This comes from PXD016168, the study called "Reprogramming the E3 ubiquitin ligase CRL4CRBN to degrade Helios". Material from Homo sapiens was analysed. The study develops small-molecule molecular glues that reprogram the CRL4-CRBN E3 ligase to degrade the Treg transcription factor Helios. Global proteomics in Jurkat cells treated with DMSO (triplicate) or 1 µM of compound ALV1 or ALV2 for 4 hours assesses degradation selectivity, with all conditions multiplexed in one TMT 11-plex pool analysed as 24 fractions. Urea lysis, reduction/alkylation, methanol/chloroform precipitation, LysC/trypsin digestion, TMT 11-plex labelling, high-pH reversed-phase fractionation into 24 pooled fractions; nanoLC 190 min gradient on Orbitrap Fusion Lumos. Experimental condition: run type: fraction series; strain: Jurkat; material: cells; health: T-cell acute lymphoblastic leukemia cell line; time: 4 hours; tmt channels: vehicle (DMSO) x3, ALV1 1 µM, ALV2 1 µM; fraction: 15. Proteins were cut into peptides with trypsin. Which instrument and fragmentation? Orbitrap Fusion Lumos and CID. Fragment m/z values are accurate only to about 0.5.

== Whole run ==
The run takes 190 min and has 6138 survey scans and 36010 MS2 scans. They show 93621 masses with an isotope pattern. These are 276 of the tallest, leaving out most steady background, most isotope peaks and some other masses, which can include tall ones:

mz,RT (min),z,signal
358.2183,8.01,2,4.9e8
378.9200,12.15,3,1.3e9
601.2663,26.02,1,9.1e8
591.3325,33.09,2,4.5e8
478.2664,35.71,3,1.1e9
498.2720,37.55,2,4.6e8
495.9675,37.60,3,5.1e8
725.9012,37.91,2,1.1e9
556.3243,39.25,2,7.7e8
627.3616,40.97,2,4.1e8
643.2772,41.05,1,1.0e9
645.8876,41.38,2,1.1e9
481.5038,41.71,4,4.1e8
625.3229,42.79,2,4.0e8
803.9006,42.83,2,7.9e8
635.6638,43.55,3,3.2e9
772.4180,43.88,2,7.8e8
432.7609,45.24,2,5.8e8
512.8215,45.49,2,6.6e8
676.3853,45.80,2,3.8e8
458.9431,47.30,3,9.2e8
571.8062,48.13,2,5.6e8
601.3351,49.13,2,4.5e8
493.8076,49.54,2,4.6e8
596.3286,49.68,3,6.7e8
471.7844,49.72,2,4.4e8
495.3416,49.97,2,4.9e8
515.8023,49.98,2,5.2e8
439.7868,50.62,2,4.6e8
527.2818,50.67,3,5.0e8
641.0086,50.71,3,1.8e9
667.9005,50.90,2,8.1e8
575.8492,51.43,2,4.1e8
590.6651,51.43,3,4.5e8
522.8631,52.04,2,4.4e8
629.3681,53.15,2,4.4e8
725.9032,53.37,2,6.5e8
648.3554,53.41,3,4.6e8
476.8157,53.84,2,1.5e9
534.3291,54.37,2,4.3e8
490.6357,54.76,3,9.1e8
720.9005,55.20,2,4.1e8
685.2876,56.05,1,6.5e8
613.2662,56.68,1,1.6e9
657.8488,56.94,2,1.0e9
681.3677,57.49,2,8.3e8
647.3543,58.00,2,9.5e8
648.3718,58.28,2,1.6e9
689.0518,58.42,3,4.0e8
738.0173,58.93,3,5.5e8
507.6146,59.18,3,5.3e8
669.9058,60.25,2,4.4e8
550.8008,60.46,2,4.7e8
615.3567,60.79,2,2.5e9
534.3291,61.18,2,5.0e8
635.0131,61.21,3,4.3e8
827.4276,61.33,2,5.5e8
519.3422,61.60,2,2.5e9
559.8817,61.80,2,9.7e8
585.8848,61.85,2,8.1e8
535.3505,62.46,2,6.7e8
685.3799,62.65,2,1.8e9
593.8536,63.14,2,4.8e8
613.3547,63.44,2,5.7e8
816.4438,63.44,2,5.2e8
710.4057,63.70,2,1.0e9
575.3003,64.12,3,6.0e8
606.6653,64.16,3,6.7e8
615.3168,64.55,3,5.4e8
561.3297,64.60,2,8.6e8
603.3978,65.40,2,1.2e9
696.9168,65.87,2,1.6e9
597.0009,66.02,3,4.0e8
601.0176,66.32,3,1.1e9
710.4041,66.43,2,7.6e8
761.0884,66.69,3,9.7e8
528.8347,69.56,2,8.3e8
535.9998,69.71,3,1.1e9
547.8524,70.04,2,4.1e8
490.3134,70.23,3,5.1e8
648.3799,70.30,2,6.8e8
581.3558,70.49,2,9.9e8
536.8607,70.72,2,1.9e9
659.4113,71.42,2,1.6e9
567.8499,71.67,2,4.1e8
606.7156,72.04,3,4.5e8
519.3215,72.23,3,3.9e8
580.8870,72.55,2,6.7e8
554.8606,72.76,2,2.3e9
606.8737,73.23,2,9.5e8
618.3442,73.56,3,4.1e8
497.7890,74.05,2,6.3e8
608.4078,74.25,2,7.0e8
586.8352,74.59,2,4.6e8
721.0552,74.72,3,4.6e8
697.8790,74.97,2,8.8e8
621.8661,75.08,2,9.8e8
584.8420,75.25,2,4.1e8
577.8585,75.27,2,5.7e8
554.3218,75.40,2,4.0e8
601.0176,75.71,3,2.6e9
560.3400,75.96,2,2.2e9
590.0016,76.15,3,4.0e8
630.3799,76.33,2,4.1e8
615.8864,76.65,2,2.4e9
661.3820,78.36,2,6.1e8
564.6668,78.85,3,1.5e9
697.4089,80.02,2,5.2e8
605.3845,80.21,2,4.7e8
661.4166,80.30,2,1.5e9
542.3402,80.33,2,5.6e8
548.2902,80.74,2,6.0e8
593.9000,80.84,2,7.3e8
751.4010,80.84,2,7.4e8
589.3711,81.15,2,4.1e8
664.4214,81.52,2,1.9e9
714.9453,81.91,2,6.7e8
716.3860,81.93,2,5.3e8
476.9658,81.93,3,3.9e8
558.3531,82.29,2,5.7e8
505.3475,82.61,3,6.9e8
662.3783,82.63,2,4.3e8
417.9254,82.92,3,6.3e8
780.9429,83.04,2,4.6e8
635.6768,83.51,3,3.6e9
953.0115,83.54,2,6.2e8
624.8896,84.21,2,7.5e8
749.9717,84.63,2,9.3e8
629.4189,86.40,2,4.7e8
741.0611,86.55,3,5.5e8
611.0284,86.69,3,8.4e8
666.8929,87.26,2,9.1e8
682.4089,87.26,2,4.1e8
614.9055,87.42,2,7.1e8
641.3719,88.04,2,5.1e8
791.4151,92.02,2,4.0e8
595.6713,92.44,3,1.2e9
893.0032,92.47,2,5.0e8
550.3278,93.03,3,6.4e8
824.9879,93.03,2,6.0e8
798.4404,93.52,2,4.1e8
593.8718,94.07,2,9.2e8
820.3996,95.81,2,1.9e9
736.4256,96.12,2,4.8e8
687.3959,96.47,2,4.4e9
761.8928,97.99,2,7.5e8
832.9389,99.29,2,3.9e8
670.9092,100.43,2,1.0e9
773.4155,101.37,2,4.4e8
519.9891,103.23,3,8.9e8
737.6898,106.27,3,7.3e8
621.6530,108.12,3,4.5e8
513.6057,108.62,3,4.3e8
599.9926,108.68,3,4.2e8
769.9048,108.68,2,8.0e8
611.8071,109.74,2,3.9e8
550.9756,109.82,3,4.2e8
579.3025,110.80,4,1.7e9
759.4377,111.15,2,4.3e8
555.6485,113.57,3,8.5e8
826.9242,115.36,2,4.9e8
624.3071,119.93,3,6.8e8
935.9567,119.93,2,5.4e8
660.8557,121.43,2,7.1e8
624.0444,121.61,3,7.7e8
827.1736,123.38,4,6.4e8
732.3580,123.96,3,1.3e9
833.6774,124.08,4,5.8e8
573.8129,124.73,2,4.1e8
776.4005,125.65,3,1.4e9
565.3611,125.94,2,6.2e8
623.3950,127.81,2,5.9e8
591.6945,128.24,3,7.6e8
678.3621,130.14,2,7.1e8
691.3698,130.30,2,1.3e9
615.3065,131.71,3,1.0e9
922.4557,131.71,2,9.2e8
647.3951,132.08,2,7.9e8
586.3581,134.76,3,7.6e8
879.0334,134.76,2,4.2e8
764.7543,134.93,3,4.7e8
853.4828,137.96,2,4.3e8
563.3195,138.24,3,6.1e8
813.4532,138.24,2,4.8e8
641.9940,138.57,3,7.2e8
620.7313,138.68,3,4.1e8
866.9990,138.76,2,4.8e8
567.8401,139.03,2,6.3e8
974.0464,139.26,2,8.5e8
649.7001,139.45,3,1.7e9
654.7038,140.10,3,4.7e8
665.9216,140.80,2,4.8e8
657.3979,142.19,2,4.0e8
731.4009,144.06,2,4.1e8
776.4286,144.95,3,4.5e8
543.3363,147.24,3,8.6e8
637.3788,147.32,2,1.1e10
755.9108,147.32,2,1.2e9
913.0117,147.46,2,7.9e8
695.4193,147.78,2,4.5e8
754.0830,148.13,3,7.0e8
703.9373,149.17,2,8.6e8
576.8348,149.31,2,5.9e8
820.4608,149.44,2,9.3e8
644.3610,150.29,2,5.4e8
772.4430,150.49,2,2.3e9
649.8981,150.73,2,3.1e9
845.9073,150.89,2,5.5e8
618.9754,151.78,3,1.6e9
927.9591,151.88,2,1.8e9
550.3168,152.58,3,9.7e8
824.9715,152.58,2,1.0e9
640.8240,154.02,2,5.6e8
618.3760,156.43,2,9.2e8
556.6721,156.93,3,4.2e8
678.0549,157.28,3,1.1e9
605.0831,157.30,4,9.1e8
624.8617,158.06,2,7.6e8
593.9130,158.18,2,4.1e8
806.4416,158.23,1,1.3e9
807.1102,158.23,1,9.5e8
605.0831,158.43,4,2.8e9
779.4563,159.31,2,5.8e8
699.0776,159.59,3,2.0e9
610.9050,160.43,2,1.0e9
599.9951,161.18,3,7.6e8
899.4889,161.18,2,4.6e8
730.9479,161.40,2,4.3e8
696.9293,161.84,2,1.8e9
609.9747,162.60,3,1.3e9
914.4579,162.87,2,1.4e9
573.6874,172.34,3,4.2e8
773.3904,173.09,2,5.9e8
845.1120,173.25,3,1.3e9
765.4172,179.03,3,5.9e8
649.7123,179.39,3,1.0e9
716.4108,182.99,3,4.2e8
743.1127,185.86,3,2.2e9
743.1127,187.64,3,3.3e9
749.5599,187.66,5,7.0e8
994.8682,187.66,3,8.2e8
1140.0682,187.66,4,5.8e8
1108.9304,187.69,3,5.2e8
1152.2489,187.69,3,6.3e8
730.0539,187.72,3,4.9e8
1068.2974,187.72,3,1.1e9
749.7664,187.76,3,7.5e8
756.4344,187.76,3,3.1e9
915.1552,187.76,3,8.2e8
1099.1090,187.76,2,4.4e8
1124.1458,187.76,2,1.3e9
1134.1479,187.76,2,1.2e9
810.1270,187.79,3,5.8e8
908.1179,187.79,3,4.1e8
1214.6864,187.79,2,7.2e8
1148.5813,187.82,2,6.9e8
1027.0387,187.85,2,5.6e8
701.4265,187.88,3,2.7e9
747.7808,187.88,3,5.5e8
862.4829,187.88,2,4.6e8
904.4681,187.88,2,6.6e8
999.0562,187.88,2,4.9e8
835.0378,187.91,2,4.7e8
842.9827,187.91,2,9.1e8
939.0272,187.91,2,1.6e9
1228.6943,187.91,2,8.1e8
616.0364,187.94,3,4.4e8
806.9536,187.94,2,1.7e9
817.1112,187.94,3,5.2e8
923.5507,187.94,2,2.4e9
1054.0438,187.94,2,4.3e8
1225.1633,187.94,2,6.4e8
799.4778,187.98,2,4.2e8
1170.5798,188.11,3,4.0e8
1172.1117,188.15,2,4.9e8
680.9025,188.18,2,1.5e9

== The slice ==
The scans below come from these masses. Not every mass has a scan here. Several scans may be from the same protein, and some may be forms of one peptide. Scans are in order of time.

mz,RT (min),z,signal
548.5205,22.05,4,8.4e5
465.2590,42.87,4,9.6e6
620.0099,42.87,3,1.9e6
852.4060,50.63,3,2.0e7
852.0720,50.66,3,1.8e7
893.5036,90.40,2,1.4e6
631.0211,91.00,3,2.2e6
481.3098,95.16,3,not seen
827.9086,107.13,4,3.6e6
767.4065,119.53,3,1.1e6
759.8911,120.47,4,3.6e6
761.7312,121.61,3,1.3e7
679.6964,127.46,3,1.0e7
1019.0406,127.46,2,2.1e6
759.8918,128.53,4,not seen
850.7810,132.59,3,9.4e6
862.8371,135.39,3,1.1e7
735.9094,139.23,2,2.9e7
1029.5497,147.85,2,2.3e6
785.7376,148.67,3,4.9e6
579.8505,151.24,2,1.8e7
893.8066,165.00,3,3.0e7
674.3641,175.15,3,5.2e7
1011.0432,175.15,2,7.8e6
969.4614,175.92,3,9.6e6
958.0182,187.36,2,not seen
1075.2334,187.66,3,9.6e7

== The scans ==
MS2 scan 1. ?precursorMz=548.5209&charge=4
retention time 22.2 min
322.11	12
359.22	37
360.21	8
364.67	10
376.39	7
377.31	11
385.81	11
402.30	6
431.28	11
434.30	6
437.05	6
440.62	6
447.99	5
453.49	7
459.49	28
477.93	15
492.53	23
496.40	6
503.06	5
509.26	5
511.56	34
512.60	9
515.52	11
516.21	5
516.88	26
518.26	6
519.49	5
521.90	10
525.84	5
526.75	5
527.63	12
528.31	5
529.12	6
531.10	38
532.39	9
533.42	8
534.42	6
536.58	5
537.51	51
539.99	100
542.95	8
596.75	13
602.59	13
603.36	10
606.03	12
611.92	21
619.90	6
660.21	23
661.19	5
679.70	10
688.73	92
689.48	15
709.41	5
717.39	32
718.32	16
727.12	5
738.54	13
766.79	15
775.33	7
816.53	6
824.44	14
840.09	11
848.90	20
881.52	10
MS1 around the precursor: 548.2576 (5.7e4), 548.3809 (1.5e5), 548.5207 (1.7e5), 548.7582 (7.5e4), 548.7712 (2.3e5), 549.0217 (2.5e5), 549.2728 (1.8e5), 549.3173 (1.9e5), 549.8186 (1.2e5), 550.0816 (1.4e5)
Top candidate: [TMT6plex]-GSGNN[Deamidated]GVGNIHSGAWGHPSR (prob. 0.85) / [TMT6plex]-GSGN[Deamidated]NGVGNIHSGAWGHPSR (prob. 0.10)
These differ only in where the modification sits.
Source protein: Trinucleotide repeat-containing gene 6C protein (TNRC6C, Q9HCJ0)
What each peak is (first sequence):
359.22 → y3+
360.21 → y3+ isotope
364.67 → y10+++
431.28 → b3+
459.49 → y13+++
477.93 → y9++
492.53 → y14+++
496.40 → y4+
511.56 → y15+++
528.31 → b4-NH3+
611.92 → b17+++
660.21 → b5+ or y12++
688.73 → y13++
717.39 → b6+
718.32 → b6+ isotope
727.12 → b14++
766.79 → y15++
816.53 → b7+
848.90 → b16++

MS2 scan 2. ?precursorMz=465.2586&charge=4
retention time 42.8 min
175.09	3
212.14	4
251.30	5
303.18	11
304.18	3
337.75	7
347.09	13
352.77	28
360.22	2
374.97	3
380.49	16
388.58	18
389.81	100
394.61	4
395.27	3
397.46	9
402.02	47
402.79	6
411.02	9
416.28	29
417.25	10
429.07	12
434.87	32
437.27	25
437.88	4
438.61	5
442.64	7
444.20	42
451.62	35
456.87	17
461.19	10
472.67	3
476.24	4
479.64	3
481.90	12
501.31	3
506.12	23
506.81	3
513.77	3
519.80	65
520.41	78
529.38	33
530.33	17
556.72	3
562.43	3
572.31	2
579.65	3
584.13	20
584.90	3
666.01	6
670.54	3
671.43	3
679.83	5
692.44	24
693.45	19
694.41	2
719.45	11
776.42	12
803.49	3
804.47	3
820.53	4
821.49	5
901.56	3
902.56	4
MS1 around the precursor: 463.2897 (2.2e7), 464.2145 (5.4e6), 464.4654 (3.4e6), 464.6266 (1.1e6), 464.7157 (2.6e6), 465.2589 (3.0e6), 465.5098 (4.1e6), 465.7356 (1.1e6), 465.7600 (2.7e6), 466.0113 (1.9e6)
Top candidate: [TMT6plex]-RDAESIHQYLLQR (prob. 0.99)
Source protein: Puromycin-sensitive aminopeptidase (NPEPPS, P55786)
What each peak is:
175.09 → y1+
303.18 → y2+
347.09 → b7+++ or y5++
389.81 → b8+++
411.02 → y6++
416.28 → y3+
417.25 → y3+ isotope
444.20 → b9+++
451.62 → b6++
481.90 → b10+++
501.31 → b2+
519.80 → b7++
529.38 → y4+
572.31 → b3+
584.13 → b8++
692.44 → y5+
820.53 → y6+
901.56 → b6+

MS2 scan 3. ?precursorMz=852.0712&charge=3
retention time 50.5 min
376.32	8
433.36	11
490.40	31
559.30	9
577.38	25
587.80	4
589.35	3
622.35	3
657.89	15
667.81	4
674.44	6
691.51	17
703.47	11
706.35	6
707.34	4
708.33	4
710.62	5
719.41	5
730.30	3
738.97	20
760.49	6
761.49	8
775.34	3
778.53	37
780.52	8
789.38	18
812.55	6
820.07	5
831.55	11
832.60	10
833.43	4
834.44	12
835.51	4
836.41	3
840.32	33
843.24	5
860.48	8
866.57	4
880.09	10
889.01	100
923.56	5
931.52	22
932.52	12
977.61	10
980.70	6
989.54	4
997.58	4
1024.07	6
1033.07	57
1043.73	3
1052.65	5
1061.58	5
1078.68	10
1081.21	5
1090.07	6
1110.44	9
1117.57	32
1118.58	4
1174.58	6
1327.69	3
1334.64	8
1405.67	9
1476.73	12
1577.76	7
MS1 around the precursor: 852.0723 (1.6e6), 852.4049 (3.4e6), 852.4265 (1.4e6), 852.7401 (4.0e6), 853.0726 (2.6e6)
Top candidate: [TMT6plex]-NDNGTEAWGC[Carbamidomethyl]AATQASNSGGK[TMT6plex] (prob. 0.99)
Source protein: Trinucleotide repeat-containing gene 6C protein (TNRC6C, Q9HCJ0)
What each peak is:
376.32 → y1+
433.36 → y2+
490.40 → y3+
559.30 → b8++ or y4-H2O+
577.38 → y4+
667.81 → b10++
674.44 → y5-NH3+
691.51 → y5+
703.47 → b11++ or a5+
719.41 → y13++
738.97 → b12++
760.49 → y6-H2O+
761.49 → y6-NH3+
778.53 → y6+
780.52 → b13-H2O++
789.38 → b13++
812.55 → y14++
831.55 → y7-H2O+
860.48 → b6+
880.09 → b15-H2O++
889.01 → b15++
923.56 → b16-H2O++
931.52 → b7+
977.61 → y8+
980.70 → b17-H2O++
989.54 → b17++
1024.07 → b18-H2O++
1033.07 → b18++
1052.65 → b19-H2O++
1078.68 → y9+
1081.21 → b20-H2O++
1090.07 → b20++
1117.57 → b8+
1118.58 → b8+ isotope
1174.58 → b9+
1334.64 → b10+
1405.67 → b11+
1476.73 → b12+
1577.76 → b13+

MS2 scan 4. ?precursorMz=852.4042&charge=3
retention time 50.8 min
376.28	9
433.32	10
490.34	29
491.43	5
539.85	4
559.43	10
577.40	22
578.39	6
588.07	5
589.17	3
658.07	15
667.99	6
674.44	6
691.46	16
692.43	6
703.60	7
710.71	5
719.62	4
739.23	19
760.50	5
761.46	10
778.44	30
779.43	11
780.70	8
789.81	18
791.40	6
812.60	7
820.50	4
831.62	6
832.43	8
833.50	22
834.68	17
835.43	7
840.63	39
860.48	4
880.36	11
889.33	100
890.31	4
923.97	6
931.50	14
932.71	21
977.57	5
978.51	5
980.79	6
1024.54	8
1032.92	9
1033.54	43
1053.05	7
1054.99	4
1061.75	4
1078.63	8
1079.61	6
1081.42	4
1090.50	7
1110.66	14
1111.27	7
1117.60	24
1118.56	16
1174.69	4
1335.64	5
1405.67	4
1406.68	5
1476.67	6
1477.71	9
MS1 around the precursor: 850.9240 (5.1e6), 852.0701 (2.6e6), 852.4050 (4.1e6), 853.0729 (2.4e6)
Top candidate: [TMT6plex]-NDN[Deamidated]GTEAWGC[Carbamidomethyl]AATQASNSGGK[TMT6plex] (prob. 0.40) / [TMT6plex]-NDNGTEAWGC[Carbamidomethyl]AATQASNSGGK[TMT6plex] with an M+1 precursor (prob. 0.35) / [TMT6plex]-N[Deamidated]DNGTEAWGC[Carbamidomethyl]AATQASNSGGK[TMT6plex] (prob. 0.15)
Either deamidation, or the instrument picked a heavier isotope.
Source protein: Trinucleotide repeat-containing gene 6C protein (TNRC6C, Q9HCJ0)
What each peak is (first sequence):
376.28 → y1+
433.32 → y2+
490.34 → y3+
491.43 → y3+ isotope
539.85 → y9++
559.43 → y4-H2O+
577.40 → y4+
578.39 → y4+ isotope
674.44 → y5-NH3+
691.46 → y5+
692.43 → y5+ isotope
719.62 → y13++
739.23 → b12++
760.50 → y6-H2O+
761.46 → y6-NH3+
778.44 → y6+
779.43 → y6+ isotope
789.81 → b13++
812.60 → y14++
832.43 → y7-NH3+
833.50 → a6+
880.36 → b15-H2O++
889.33 → b15++
923.97 → b16-H2O++
977.57 → y8+
1024.54 → b18-H2O++
1033.54 → b18++
1053.05 → b19-H2O++
1078.63 → y9+
1079.61 → y9+ isotope
1335.64 → b10+
1406.68 → b11+
1477.71 → b12+

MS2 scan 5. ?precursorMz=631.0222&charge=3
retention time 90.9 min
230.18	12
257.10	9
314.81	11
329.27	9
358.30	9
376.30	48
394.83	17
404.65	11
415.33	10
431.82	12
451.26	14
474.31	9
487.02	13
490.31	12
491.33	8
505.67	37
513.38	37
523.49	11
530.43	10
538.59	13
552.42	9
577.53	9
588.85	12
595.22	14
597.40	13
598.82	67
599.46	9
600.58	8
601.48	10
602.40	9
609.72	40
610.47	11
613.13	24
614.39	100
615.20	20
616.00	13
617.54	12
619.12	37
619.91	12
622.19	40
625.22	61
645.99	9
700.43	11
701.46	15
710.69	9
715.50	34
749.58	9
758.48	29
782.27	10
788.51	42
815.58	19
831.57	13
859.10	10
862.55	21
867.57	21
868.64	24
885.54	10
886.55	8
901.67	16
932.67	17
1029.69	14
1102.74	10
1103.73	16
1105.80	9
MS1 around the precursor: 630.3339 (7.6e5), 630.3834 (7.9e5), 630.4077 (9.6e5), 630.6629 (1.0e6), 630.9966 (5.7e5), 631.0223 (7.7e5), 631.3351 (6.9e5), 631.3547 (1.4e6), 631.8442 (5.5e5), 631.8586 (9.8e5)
Top candidate: [TMT6plex]-GQPIYIQFSN[Deamidated]HK[TMT6plex] (prob. 0.98)
Source protein: Polypyrimidine tract-binding protein 1 (PTBP1, P26599)
What each peak is:
314.81 → y3++
358.30 → y1-H2O+ or y4++
376.30 → y1+
415.33 → b2+
431.82 → y5++
451.26 → b6++
513.38 → y2+
552.42 → y7++
588.85 → b8++
610.47 → y3-H2O+
625.22 → parent-H2O+++
715.50 → y4+
749.58 → b11-H2O++
758.48 → b11++
788.51 → b5+
862.55 → y5+
901.67 → b6+
1029.69 → b7+
1103.73 → y7+

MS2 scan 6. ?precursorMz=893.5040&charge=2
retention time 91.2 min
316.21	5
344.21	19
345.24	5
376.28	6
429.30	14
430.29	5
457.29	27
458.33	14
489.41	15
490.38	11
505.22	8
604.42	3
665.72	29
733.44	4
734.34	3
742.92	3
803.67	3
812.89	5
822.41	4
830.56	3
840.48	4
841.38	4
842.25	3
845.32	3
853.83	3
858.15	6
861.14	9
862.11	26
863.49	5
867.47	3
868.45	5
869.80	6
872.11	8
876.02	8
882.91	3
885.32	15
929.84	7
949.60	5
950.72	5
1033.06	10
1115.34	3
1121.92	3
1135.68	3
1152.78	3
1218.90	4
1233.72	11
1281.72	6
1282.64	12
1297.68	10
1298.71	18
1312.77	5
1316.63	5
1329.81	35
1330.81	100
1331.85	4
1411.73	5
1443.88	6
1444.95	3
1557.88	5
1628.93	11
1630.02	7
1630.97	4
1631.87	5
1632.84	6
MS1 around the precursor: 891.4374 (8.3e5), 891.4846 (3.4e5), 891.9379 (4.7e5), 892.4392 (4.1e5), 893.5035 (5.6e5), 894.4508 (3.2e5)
Top candidate: [TMT6plex]-NIPPSVSEEDLK[TMT6plex] (prob. 0.99)
Source protein: Polypyrimidine tract-binding protein 1 (PTBP1, P26599)
What each peak is:
316.21 → a1+
344.21 → b1+
376.28 → y1+
429.30 → a2+
457.29 → b2+
489.41 → y2+
604.42 → y3+
665.72 → y10++
733.44 → y4+
885.32 → parent-NH3++
949.60 → y6+
1135.68 → y8+
1297.68 → b10+
1312.77 → y10-NH3+
1329.81 → y10+

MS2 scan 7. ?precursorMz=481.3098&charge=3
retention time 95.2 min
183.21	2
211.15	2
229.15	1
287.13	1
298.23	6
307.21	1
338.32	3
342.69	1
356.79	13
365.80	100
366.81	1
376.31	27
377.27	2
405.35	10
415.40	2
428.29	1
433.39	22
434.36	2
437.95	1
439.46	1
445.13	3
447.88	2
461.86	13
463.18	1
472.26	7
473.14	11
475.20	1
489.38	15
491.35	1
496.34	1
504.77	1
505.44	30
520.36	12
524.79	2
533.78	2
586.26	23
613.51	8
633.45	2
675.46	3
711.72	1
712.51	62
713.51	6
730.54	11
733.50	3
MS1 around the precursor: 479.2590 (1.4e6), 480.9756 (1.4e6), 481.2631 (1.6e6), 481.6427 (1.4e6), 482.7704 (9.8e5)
Top candidate: [TMT6plex]-AALGAVPISGK[TMT6plex] (prob. 0.99)
Source protein: Tyrosine-protein kinase ABL2 (ABL2, P42684)
What each peak is:
298.23 → b5-H2O++
356.79 → b6++ or y5-H2O++
365.80 → y5++
376.31 → y1+
377.27 → y1+ isotope
405.35 → b7++
433.39 → y2+
434.36 → y2+ isotope
461.86 → b8++
505.44 → b9++
520.36 → y3+
524.79 → b10-H2O++
533.78 → b10++
613.51 → b5+
633.45 → y4+
712.51 → b6+
730.54 → y5+

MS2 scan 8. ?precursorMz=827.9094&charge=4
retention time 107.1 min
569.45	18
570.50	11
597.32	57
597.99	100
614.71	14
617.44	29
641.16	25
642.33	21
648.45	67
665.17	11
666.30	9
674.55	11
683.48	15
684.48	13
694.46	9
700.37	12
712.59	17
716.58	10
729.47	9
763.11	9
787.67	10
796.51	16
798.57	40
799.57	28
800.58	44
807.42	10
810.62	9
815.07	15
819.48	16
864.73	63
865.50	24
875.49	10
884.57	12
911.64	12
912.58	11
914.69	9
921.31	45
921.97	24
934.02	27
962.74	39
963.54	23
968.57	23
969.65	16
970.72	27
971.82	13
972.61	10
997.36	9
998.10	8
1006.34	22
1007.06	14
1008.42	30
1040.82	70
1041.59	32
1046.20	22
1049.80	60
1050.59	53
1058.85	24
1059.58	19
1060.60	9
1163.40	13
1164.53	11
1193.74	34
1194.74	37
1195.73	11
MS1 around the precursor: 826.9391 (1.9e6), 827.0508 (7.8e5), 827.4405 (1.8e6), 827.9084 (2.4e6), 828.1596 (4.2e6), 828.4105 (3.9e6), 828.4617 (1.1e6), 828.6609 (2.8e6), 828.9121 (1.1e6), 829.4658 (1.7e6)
Top candidate: [TMT6plex]-QPPGTQQSHSS[Phospho]PGEITSSPQGLDNPALLR (prob. 0.45) / [TMT6plex]-QPPGT[Phospho]QQSHSSPGEITSSPQGLDNPALLR (prob. 0.15) / [TMT6plex]-QPPGTQQS[Phospho]HSSPGEITSSPQGLDNPALLR (prob. 0.10) / [TMT6plex]-QPPGTQQSHS[Phospho]SPGEITSSPQGLDNPALLR (prob. 0.10)
These differ only in where the modification sits.
Source protein: Protein DDI1 homolog 2 (DDI2, Q5TDH0)
What each peak is (first sequence):
569.45 → y5+
683.48 → y6+
798.57 → y7+
864.73 → b14++
884.57 → y17++
911.64 → y8+
921.31 → b15++
962.74 → b16-H2O++
968.57 → y9+
969.65 → y9+ isotope
1193.74 → y11+

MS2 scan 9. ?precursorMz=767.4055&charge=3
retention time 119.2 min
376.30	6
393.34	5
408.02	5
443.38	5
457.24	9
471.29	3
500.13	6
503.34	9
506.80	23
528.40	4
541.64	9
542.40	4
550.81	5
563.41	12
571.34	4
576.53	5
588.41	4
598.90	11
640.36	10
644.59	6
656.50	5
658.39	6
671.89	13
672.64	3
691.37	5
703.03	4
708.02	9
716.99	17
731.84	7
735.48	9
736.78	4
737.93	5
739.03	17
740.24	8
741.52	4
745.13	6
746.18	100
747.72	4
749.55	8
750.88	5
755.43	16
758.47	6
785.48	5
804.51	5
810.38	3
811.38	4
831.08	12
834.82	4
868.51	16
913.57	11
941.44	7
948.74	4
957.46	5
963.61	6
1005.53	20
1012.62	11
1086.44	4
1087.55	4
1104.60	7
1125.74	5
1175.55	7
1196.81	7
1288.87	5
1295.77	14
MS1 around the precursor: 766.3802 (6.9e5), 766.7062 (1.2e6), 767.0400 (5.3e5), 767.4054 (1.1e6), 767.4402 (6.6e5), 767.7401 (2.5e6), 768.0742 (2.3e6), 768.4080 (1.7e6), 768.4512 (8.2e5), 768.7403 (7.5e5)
Top candidate: [TMT6plex]-ALNQEQVIAVHIDNGFM[Oxidation]R (prob. 0.99)
Source protein: GMP synthase [glutamine-hydrolyzing] (GMPS, P49915)
What each peak is:
503.34 → y8++
506.80 → b7++
528.40 → b3+
563.41 → b8++
588.41 → y10++
598.90 → b9++
640.36 → y5+
656.50 → b4+
708.02 → b11-H2O++
716.99 → b11++
755.43 → y6+
758.47 → y13++
785.48 → b5+
831.08 → b13++
868.51 → y7+
913.57 → b6+
1005.53 → y8+
1012.62 → b7+
1104.60 → y9+
1125.74 → b8+
1175.55 → y10+
1196.81 → b9+
1295.77 → b10+

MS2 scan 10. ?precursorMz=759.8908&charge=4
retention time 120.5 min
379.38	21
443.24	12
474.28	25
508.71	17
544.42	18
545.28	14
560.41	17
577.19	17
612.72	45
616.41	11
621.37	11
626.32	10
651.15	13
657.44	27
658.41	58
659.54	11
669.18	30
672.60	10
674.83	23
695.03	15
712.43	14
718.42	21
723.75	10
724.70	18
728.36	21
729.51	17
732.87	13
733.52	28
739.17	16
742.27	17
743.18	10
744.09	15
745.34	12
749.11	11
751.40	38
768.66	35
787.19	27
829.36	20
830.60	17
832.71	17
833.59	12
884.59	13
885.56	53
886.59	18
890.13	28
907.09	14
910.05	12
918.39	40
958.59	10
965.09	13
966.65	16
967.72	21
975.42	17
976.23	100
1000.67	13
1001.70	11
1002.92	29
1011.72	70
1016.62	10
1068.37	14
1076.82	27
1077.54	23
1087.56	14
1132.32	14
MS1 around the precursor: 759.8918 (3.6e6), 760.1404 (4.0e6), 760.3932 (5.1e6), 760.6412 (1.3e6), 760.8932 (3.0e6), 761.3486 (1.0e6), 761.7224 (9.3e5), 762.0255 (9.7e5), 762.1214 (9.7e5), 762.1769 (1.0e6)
Top candidate: [TMT6plex]-EN[Deamidated]ALVQMADGNQAQLAMSHLNGHK[TMT6plex] (prob. 0.95)
Source protein: Polypyrimidine tract-binding protein 1 (PTBP1, P26599)
What each peak is:
474.28 → b2+
612.72 → y15+++ or y9++
658.41 → b4+
659.54 → b4+ isotope
751.40 → b12++
768.66 → y12++
787.19 → b13++
832.71 → y13++
885.56 → b6+
886.59 → b6+ isotope
918.39 → y15++
1016.62 → b7+
1076.82 → y18++
1087.56 → b8+

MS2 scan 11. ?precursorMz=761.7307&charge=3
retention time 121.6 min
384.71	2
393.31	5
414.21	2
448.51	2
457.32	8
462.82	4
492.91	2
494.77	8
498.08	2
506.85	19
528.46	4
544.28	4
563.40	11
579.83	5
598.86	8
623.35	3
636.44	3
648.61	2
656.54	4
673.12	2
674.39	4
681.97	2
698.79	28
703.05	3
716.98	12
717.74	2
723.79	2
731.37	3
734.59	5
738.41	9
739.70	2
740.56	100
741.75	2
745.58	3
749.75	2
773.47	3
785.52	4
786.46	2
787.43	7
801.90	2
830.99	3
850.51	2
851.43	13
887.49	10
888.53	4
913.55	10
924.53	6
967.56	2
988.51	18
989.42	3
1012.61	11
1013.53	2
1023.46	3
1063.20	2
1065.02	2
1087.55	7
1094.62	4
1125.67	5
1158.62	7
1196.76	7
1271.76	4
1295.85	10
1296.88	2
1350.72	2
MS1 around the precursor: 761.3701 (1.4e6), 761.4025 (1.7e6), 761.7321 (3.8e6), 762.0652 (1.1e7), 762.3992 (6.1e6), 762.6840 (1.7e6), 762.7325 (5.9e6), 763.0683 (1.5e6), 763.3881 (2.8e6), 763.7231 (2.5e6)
Top candidate: unassigned

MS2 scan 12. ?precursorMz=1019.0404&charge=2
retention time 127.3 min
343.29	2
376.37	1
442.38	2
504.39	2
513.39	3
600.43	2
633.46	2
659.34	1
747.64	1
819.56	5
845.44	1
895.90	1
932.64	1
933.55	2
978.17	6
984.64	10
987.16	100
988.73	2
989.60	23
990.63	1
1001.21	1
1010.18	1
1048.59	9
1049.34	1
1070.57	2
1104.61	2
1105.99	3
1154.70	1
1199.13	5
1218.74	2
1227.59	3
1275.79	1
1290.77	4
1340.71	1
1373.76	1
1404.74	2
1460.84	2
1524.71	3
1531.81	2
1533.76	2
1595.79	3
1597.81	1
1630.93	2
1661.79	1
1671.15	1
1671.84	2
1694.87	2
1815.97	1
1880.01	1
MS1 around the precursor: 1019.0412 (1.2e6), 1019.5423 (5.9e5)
Top candidate: [TMT6plex]-IVASM[Oxidation]WDGLGEEQK[TMT6plex] (prob. 0.99)
Source protein: Thymocyte selection-associated high mobility group box protein TOX (TOX, O94900)
What each peak is:
343.29 → b1+
376.37 → y1+
442.38 → b2+
504.39 → y2+
513.39 → b3+
600.43 → b4+
633.46 → y3+
819.56 → y5+
933.55 → b6+
989.60 → y7+
990.63 → y7+ isotope
1048.59 → b7+
1104.61 → y8+
1218.74 → b9+
1290.77 → y9+
1404.74 → b11+
1524.71 → y11+
1533.76 → b12+
1595.79 → y12+
1694.87 → y13+

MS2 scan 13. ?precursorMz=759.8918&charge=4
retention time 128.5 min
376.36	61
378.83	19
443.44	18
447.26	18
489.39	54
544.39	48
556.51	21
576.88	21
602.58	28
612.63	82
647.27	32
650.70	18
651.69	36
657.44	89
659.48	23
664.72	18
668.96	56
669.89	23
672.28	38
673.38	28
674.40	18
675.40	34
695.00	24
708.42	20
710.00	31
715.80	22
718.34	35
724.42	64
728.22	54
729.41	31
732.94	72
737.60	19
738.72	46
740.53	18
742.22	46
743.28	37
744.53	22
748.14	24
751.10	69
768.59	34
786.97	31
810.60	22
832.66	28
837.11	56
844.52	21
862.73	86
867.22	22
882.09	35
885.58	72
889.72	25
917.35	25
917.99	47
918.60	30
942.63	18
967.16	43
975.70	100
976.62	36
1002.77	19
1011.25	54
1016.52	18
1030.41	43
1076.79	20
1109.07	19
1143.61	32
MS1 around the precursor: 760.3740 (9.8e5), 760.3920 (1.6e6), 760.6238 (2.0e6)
Same precursor as scan 10, but 8 min later. A modification may sit on another residue here, which would move the fragments between the two sites. The peaks in common include scan 10's b6+, b7+, b13++, y12++, y13++, y15++ and y18++.
Top candidate: [TMT6plex]-ENALVQ[Deamidated]MADGNQAQLAMSHLNGHK[TMT6plex] (prob. 0.80) / [TMT6plex]-EN[Deamidated]ALVQMADGNQAQLAMSHLNGHK[TMT6plex] (prob. 0.10)
These differ only in where the modification sits.
Source protein: Polypyrimidine tract-binding protein 1 (PTBP1, P26599)
What each peak is (first sequence):
376.36 → y1+
544.39 → b3+
576.88 → y8++
612.63 → y15+++ or y9++
657.44 → b4+
718.34 → y18+++
768.59 → y12++
786.97 → b13++
832.66 → y13++
885.58 → b6+
889.72 → y14++
917.99 → y15++
975.70 → y16++
1011.25 → y17++
1016.52 → b7+
1076.79 → y18++

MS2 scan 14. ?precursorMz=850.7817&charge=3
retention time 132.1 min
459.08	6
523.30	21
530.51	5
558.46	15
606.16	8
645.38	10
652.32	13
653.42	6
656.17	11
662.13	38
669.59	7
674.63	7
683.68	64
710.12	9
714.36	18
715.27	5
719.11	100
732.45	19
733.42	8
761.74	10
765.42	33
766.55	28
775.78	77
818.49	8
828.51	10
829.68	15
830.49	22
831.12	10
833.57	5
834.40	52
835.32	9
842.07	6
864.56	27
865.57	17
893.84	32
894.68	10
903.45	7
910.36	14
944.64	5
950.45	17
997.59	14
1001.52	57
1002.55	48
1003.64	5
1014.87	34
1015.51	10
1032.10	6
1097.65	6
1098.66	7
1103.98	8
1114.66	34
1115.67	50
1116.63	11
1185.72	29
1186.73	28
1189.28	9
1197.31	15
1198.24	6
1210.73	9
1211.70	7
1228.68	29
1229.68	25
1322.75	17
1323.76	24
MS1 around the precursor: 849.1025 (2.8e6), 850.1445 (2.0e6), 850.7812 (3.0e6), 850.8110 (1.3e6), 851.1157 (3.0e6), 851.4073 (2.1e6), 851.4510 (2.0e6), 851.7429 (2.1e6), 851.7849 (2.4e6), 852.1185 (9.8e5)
Top candidate: [TMT6plex]-DNVSSPGGATIHALHVLESGGFR (prob. 0.99)
Source protein: Pyrroline-5-carboxylate reductase 1, mitochondrial (PYCR1, P32322)
What each peak is:
523.30 → y5+
530.51 → a3+
645.38 → b4+
652.32 → y6+
653.42 → y6+ isotope
662.13 → y12++
674.63 → b12-H2O++
683.68 → b12++
714.36 → b5-H2O+
715.27 → b5-H2O+ isotope
719.11 → b13++
732.45 → b5+
733.42 → b5+ isotope
765.42 → y7+
775.78 → b14++
864.56 → y8+
865.57 → y8+ isotope
893.84 → b16++
910.36 → y18++
944.64 → y19-H2O++
950.45 → b17++
1001.52 → y9+
1014.87 → b18++
1098.66 → b10-NH3+
1103.98 → y22++
1114.66 → y10+
1185.72 → y11+
1210.73 → b11-H2O+
1228.68 → b11+
1229.68 → b11+ isotope
1322.75 → y12+

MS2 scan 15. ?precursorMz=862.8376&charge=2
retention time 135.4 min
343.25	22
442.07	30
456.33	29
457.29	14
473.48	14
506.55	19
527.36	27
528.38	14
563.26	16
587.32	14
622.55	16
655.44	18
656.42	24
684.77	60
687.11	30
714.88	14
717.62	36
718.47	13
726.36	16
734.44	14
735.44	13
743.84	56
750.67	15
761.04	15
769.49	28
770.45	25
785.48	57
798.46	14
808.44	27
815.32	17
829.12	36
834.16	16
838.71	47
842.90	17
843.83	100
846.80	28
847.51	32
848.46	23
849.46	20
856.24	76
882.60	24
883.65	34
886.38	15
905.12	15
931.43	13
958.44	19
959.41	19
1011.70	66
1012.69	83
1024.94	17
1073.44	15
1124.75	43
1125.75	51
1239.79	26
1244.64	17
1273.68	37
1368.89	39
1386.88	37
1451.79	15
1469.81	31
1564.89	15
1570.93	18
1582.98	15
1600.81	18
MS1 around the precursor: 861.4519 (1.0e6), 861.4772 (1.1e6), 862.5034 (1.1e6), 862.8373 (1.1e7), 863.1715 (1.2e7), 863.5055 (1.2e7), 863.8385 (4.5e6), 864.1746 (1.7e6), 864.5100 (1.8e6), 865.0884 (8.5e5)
Top candidate: not identified

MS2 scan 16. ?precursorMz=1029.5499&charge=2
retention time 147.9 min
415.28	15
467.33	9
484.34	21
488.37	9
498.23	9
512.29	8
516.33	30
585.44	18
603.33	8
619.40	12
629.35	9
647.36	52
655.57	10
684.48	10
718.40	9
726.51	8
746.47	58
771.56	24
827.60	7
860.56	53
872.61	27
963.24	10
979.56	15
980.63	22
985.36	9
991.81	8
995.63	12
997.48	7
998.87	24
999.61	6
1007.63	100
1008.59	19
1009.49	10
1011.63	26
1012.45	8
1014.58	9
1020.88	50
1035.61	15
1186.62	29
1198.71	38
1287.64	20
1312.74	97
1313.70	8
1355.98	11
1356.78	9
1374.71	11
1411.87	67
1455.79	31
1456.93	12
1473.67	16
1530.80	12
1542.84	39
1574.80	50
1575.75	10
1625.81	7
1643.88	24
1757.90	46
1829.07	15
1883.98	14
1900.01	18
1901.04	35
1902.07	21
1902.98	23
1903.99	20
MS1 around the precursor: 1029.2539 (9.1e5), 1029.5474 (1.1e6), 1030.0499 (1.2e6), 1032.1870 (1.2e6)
Top candidate: [TMT6plex]-ANTMVNYYTSVTPVLR (prob. 0.99)
Source protein: Polypyrimidine tract-binding protein 1 (PTBP1, P26599)
What each peak is:
415.28 → b2+
467.33 → y4-NH3+
484.34 → y4+
488.37 → a3+
498.23 → b3-H2O+
516.33 → b3+
585.44 → y5+
619.40 → a4+
629.35 → b4-H2O+
647.36 → b4+
684.48 → y6+
718.40 → a5+
746.47 → b5+
771.56 → y7+
860.56 → b6+
872.61 → y8+
995.63 → a7+
1020.88 → parent-H2O++
1035.61 → y9+
1186.62 → b8+
1198.71 → y10+
1287.64 → b9+
1312.74 → y11+
1313.70 → y11+ isotope
1374.71 → b10+
1411.87 → y12+
1455.79 → b11-H2O+
1456.93 → b11-H2O+ isotope
1473.67 → b11+
1542.84 → y13+
1574.80 → b12+
1575.75 → b12+ isotope
1625.81 → y14-H2O+
1643.88 → y14+
1757.90 → y15+
1883.98 → b15+

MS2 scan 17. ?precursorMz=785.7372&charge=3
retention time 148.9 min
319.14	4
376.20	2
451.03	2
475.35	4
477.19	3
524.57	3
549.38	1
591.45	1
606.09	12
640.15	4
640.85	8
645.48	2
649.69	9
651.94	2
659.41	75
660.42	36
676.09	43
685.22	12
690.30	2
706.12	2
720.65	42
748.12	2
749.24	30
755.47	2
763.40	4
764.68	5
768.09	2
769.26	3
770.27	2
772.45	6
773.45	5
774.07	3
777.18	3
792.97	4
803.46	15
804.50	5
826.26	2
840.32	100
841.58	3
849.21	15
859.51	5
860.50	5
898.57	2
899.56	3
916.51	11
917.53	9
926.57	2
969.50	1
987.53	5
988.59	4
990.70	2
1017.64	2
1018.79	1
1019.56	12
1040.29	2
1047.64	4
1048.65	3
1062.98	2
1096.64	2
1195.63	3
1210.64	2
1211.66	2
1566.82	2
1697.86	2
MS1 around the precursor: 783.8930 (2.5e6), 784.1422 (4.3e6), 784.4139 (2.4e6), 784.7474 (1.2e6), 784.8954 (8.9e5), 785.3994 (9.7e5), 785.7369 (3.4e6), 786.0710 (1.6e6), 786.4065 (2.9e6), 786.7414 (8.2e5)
Top candidate: [TMT6plex]-TGAAC[Carbamidomethyl]LPFYSAAGSIPSGVSGR (prob. 0.99)
Source protein: G-rich sequence factor 1 (GRSF1, Q12849)
What each peak is:
319.14 → y3+
475.35 → y5+
606.09 → b9++
649.69 → b10++
659.41 → y7+
660.42 → y7+ isotope
676.09 → b11-H2O++
685.22 → b11++
690.30 → b5+
720.65 → b12++
749.24 → b13++
768.09 → y16-H2O++
772.45 → y8+
777.18 → y16++
803.46 → b6+
804.50 → b6+ isotope
840.32 → b15-H2O++
841.58 → y9-H2O+
849.21 → b15++
859.51 → y9+
899.56 → y10-NH3+
916.51 → y10+
987.53 → y11+
1047.64 → b8+
1048.65 → b8+ isotope
1210.64 → b9+

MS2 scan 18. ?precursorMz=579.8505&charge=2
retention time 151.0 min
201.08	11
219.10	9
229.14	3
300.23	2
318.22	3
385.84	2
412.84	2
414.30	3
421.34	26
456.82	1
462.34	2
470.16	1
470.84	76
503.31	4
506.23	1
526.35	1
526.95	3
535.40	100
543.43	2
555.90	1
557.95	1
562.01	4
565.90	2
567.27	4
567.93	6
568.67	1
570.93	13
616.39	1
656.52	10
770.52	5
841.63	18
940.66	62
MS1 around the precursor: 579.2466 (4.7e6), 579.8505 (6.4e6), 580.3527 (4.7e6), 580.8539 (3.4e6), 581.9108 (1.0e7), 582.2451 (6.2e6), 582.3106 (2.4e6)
Top candidate: [TMT6plex]-SLLINAVEA (prob. 0.99)
Source protein: Pyrroline-5-carboxylate reductase 1, mitochondrial (PYCR1, P32322) (or a close relative)
What each peak is:
201.08 → y2-H2O+
219.10 → y2+
318.22 → y3+
503.31 → y5+
543.43 → b3+
570.93 → parent-H2O++
656.52 → b4+
770.52 → b5+
841.63 → b6+
940.66 → b7+

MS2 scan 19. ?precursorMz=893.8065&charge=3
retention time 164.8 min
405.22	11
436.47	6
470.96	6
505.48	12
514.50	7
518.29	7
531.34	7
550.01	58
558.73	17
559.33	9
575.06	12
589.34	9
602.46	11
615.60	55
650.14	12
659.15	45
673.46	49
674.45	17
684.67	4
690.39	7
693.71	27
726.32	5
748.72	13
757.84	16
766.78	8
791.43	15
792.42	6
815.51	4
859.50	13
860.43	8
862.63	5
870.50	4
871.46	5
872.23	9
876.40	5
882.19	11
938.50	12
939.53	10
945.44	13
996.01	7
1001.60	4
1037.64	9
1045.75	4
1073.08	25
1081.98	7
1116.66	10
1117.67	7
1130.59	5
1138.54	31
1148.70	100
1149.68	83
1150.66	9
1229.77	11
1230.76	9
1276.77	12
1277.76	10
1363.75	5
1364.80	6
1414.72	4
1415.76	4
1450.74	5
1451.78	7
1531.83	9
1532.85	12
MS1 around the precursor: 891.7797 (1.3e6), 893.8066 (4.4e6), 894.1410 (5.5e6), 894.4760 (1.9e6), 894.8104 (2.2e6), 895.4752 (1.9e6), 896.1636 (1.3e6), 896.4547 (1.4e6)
Top candidate: [TMT6plex]-STIAAPTSSALSSQPIFTTAIDDR (prob. 0.99)
Source protein: Eukaryotic translation initiation factor 4 gamma 3 (EIF4G3, O43432)
What each peak is:
405.22 → y3+
518.29 → y4+
531.34 → b3+
575.06 → y10++
589.34 → y5+
602.46 → b4+
615.60 → b11++
650.14 → b12-H2O++
659.15 → b12++
673.46 → b5+
674.45 → b5+ isotope
690.39 → y6+
766.78 → b14++
791.43 → y7+
792.42 → y7+ isotope
862.63 → b16-H2O++
938.50 → y8+
945.44 → b17++
1045.75 → b9+
1116.66 → b10+
1117.67 → b10+ isotope
1130.59 → y10-H2O+
1138.54 → b21++
1148.70 → y10+
1149.68 → y10+ isotope
1229.77 → b11+
1230.76 → b11+ isotope
1276.77 → y11+
1277.76 → y11+ isotope
1363.75 → y12+
1450.74 → y13+
1531.83 → b14+

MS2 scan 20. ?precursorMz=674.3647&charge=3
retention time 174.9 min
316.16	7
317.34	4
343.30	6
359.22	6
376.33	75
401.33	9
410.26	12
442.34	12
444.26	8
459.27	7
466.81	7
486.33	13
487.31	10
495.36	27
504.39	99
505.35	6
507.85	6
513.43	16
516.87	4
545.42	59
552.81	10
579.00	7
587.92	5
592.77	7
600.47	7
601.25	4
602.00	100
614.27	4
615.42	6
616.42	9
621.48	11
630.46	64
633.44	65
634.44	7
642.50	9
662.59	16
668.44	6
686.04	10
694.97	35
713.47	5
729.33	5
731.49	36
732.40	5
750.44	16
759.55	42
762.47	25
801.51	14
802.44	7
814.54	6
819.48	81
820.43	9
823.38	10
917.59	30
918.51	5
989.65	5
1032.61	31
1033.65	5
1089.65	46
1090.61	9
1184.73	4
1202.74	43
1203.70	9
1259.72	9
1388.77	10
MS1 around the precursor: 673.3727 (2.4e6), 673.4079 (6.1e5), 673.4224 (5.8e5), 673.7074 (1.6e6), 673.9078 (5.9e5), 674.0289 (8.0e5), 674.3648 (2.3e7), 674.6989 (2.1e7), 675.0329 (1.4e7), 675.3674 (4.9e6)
Compared with scan 12, this peptide measures about 15.99 Da lighter. Recurring here: that scan's b2+, b3+, b4+, y1+, y2+, y3+, y5+ and y7+. Shifted by that mass: that scan's b6+ to 917.59, b7+ to 1032.61, b9+ to 1202.74, b11+ to 1388.77.
Top candidate: [TMT6plex]-IVASMWDGLGEEQK[TMT6plex] (prob. 0.99)
Source protein: Thymocyte selection-associated high mobility group box protein TOX (TOX, O94900)
What each peak is:
343.30 → b1+
359.22 → y1-NH3+
376.33 → y1+
410.26 → y5++
442.34 → b2+
466.81 → y6++
486.33 → y7-H2O++ or y2-H2O+
495.36 → y7++ or b3-H2O+
504.39 → y2+
505.35 → y2+ isotope
507.85 → b7-H2O++
513.43 → b3+
516.87 → b7++
545.42 → b8++
552.81 → y8++
600.47 → b4+
602.00 → b9++
615.42 → y3-H2O+
616.42 → y3-NH3+
621.48 → b10-H2O++
630.46 → b10++
633.44 → y3+
634.44 → y3+ isotope
668.44 → parent-H2O+++
686.04 → b11-H2O++
694.97 → b11++
713.47 → b5-H2O+
731.49 → b5+
732.40 → b5+ isotope
750.44 → b12-H2O++
759.55 → b12++
762.47 → y4+
801.51 → y5-H2O+
814.54 → b13-H2O++
819.48 → y5+
820.43 → y5+ isotope
823.38 → b13++
917.59 → b6+
918.51 → b6+ isotope
989.65 → y7+
1032.61 → b7+
1033.65 → b7+ isotope
1089.65 → b8+
1090.61 → b8+ isotope
1184.73 → b9-H2O+
1202.74 → b9+
1203.70 → b9+ isotope
1259.72 → b10+
1388.77 → b11+

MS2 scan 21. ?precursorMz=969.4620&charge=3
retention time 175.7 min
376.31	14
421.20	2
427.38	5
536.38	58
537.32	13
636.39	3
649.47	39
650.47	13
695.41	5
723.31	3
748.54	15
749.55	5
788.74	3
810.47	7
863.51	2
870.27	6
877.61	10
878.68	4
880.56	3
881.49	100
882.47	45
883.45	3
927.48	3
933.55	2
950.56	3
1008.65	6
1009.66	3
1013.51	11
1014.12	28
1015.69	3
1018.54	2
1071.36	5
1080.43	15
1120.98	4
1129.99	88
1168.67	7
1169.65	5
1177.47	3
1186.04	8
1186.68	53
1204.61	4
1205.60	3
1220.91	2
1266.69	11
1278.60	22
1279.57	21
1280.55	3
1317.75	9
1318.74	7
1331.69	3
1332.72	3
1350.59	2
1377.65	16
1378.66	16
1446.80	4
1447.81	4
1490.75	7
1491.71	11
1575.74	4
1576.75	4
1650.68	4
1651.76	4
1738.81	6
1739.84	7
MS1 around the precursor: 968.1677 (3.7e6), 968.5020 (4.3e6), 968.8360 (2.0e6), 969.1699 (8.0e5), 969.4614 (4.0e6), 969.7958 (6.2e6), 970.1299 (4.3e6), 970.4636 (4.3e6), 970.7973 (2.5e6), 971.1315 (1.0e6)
Top candidate: [TMT6plex]-GYGESSAPPEIEEYC[Carbamidomethyl]MEVLC[Carbamidomethyl]K[TMT6plex] (prob. 0.99)
Source protein: Bifunctional epoxide hydrolase 2 (EPHX2, P34913)
What each peak is:
376.31 → y1+
536.38 → y2+
537.32 → y2+ isotope
636.39 → b4+
649.47 → y3+
650.47 → y3+ isotope
695.41 → a5+
723.31 → b5+
748.54 → y4+
749.55 → y4+ isotope
810.47 → b6+
863.51 → b7-H2O+
877.61 → y5+
878.68 → y5+ isotope
881.49 → b7+
882.47 → b7+ isotope
1008.65 → y6+
1009.66 → y6+ isotope
1013.51 → y14++
1015.69 → b16++
1080.43 → b17++
1129.99 → b18++
1168.67 → y7+
1169.65 → y7+ isotope
1186.04 → b19++
1204.61 → b10+
1205.60 → b10+ isotope
1317.75 → b11+
1318.74 → b11+ isotope
1331.69 → y8+
1332.72 → y8+ isotope
1446.80 → b12+
1447.81 → b12+ isotope
1575.74 → b13+
1576.75 → b13+ isotope
1738.81 → b14+
1739.84 → b14+ isotope

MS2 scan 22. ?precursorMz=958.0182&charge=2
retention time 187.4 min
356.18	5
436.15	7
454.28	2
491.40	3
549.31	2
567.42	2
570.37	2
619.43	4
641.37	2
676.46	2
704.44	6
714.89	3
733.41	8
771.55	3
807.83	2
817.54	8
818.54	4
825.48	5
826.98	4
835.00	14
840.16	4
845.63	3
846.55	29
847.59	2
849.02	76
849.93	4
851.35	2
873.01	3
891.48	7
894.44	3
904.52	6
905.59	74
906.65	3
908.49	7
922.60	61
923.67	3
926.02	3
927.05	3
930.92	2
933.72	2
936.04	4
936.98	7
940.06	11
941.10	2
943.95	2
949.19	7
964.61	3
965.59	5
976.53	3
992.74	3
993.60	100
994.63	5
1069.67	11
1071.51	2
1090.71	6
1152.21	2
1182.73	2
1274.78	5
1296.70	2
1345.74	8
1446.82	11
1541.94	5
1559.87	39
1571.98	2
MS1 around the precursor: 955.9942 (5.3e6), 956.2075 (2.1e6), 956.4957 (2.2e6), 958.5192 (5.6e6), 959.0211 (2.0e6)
Top candidate: [TMT6plex]-NFQNIFPPSATLHLS (prob. 0.99)
Source protein: Polypyrimidine tract-binding protein 1 (PTBP1, P26599) (or a close relative)
What each peak is:
356.18 → y3+
491.40 → b2+
570.37 → y5+
619.43 → b3+
641.37 → y6+
733.41 → b4+
825.48 → y8+
846.55 → b5+
847.59 → b5+ isotope
849.02 → b13++
904.52 → y9-H2O+
905.59 → b14++
922.60 → y9+
923.67 → y9+ isotope
949.19 → parent-H2O++
965.59 → a6+
976.53 → b6-NH3+
993.60 → b6+
994.63 → b6+ isotope
1069.67 → y10+
1090.71 → b7+
1182.73 → y11+
1274.78 → b9+
1296.70 → y12+
1345.74 → b10+
1446.82 → b11+
1541.94 → b12-H2O+
1559.87 → b12+
1571.98 → y14+

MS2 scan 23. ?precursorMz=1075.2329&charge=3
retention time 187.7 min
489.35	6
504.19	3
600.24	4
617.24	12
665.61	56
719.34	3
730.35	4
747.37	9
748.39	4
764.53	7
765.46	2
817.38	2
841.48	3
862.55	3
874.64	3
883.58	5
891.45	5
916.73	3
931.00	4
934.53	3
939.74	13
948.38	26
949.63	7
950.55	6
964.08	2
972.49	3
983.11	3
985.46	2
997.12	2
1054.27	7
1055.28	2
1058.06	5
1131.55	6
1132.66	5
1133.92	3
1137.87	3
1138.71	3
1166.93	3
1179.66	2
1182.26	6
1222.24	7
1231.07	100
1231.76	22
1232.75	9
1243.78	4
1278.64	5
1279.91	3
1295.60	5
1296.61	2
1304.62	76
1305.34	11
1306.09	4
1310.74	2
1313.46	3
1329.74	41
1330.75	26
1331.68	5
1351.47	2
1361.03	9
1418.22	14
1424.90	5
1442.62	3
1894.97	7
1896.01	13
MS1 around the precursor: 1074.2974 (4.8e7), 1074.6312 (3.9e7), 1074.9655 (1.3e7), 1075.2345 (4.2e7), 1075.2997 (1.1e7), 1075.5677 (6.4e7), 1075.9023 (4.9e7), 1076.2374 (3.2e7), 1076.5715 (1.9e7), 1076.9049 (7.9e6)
Against scan 6, this peptide measures about 1437.68 Da heavier. The peaks in common include scan 6's y2+, y10+ and y10++. Shifted by that mass: that scan's b2+ to 1894.97 (b17+ here).
Top candidate: NFQNIFPPSATLHLSNIPPSVSEEDLK[TMT6plex] (prob. 0.99)
Source protein: Polypyrimidine tract-binding protein 1 (PTBP1, P26599)
What each peak is:
489.35 → y2+
504.19 → b4+
600.24 → b5-NH3+
617.24 → b5+
665.61 → y10++
747.37 → b6-NH3+
748.39 → b6-NH3+ isotope
764.53 → b6+
765.46 → b6+ isotope
862.55 → y5+
891.45 → b16++
948.38 → b17++
1133.92 → y19++
1231.07 → y21++
1304.62 → y22++
1310.74 → b24++
1329.74 → y10+
1361.03 → y23++
1418.22 → y24++
1894.97 → b17+

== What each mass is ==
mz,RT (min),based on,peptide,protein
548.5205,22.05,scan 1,[TMT6plex]-GSGNN[Deamidated]GVGNIHSGAWGHPSR (site uncertain),TNRC6C
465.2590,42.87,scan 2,[TMT6plex]-RDAESIHQYLLQR,NPEPPS
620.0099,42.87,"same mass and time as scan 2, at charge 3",[TMT6plex]-RDAESIHQYLLQR,NPEPPS
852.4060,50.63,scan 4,[TMT6plex]-NDN[Deamidated]GTEAWGC[Carbamidomethyl]AATQASNSGGK[TMT6plex] (uncertain),TNRC6C
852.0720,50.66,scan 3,[TMT6plex]-NDNGTEAWGC[Carbamidomethyl]AATQASNSGGK[TMT6plex],TNRC6C
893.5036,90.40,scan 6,[TMT6plex]-NIPPSVSEEDLK[TMT6plex],PTBP1
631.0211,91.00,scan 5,[TMT6plex]-GQPIYIQFSN[Deamidated]HK[TMT6plex],PTBP1
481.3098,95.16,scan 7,[TMT6plex]-AALGAVPISGK[TMT6plex],ABL2
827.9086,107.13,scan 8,[TMT6plex]-QPPGTQQSHSS[Phospho]PGEITSSPQGLDNPALLR (site uncertain),DDI2
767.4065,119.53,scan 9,[TMT6plex]-ALNQEQVIAVHIDNGFM[Oxidation]R,GMPS
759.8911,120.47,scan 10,[TMT6plex]-EN[Deamidated]ALVQMADGNQAQLAMSHLNGHK[TMT6plex],PTBP1
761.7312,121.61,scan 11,unknown,-
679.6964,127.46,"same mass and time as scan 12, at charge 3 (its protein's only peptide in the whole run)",[TMT6plex]-IVASM[Oxidation]WDGLGEEQK[TMT6plex],TOX (rests on one peptide)
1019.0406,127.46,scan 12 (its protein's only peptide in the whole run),[TMT6plex]-IVASM[Oxidation]WDGLGEEQK[TMT6plex],TOX (rests on one peptide)
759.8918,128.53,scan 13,[TMT6plex]-ENALVQ[Deamidated]MADGNQAQLAMSHLNGHK[TMT6plex] (site uncertain),PTBP1
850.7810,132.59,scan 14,[TMT6plex]-DNVSSPGGATIHALHVLESGGFR,PYCR1
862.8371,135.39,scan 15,unknown,-
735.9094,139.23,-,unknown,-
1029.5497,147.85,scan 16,[TMT6plex]-ANTMVNYYTSVTPVLR,PTBP1
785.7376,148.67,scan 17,[TMT6plex]-TGAAC[Carbamidomethyl]LPFYSAAGSIPSGVSGR,GRSF1
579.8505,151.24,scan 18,[TMT6plex]-SLLINAVEA,PYCR1 (or a close relative)
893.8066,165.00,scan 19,[TMT6plex]-STIAAPTSSALSSQPIFTTAIDDR,EIF4G3
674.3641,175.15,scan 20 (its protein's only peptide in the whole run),[TMT6plex]-IVASMWDGLGEEQK[TMT6plex],TOX (rests on one peptide)
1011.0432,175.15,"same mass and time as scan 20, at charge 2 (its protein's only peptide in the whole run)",[TMT6plex]-IVASMWDGLGEEQK[TMT6plex],TOX (rests on one peptide)
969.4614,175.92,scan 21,[TMT6plex]-GYGESSAPPEIEEYC[Carbamidomethyl]MEVLC[Carbamidomethyl]K[TMT6plex],EPHX2
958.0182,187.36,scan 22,[TMT6plex]-NFQNIFPPSATLHLS,PTBP1 (or a close relative)
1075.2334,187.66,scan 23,NFQNIFPPSATLHLSNIPPSVSEEDLK[TMT6plex],PTBP1

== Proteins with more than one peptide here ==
- Scans 1, 3 and 4: 2 peptides of Trinucleotide repeat-containing gene 6C protein (TNRC6C, Q9HCJ0). These scans cover residues 524-543 and 682-702 of its 1936 residues.
- Scans 5, 6, 10, 13, 16, 22 and 23: 6 peptides of Polypyrimidine tract-binding protein 1 (PTBP1, P26599). These scans cover residues 107-134, 401-424 and 471-497 of its 557 residues. 1 of the peptides could also come from a close relative.
- Scans 14 and 18: 2 peptides of Pyrroline-5-carboxylate reductase 1, mitochondrial (PYCR1, P32322). These scans cover residues 229-260 of its 319 residues. 1 of the peptides could also come from a close relative.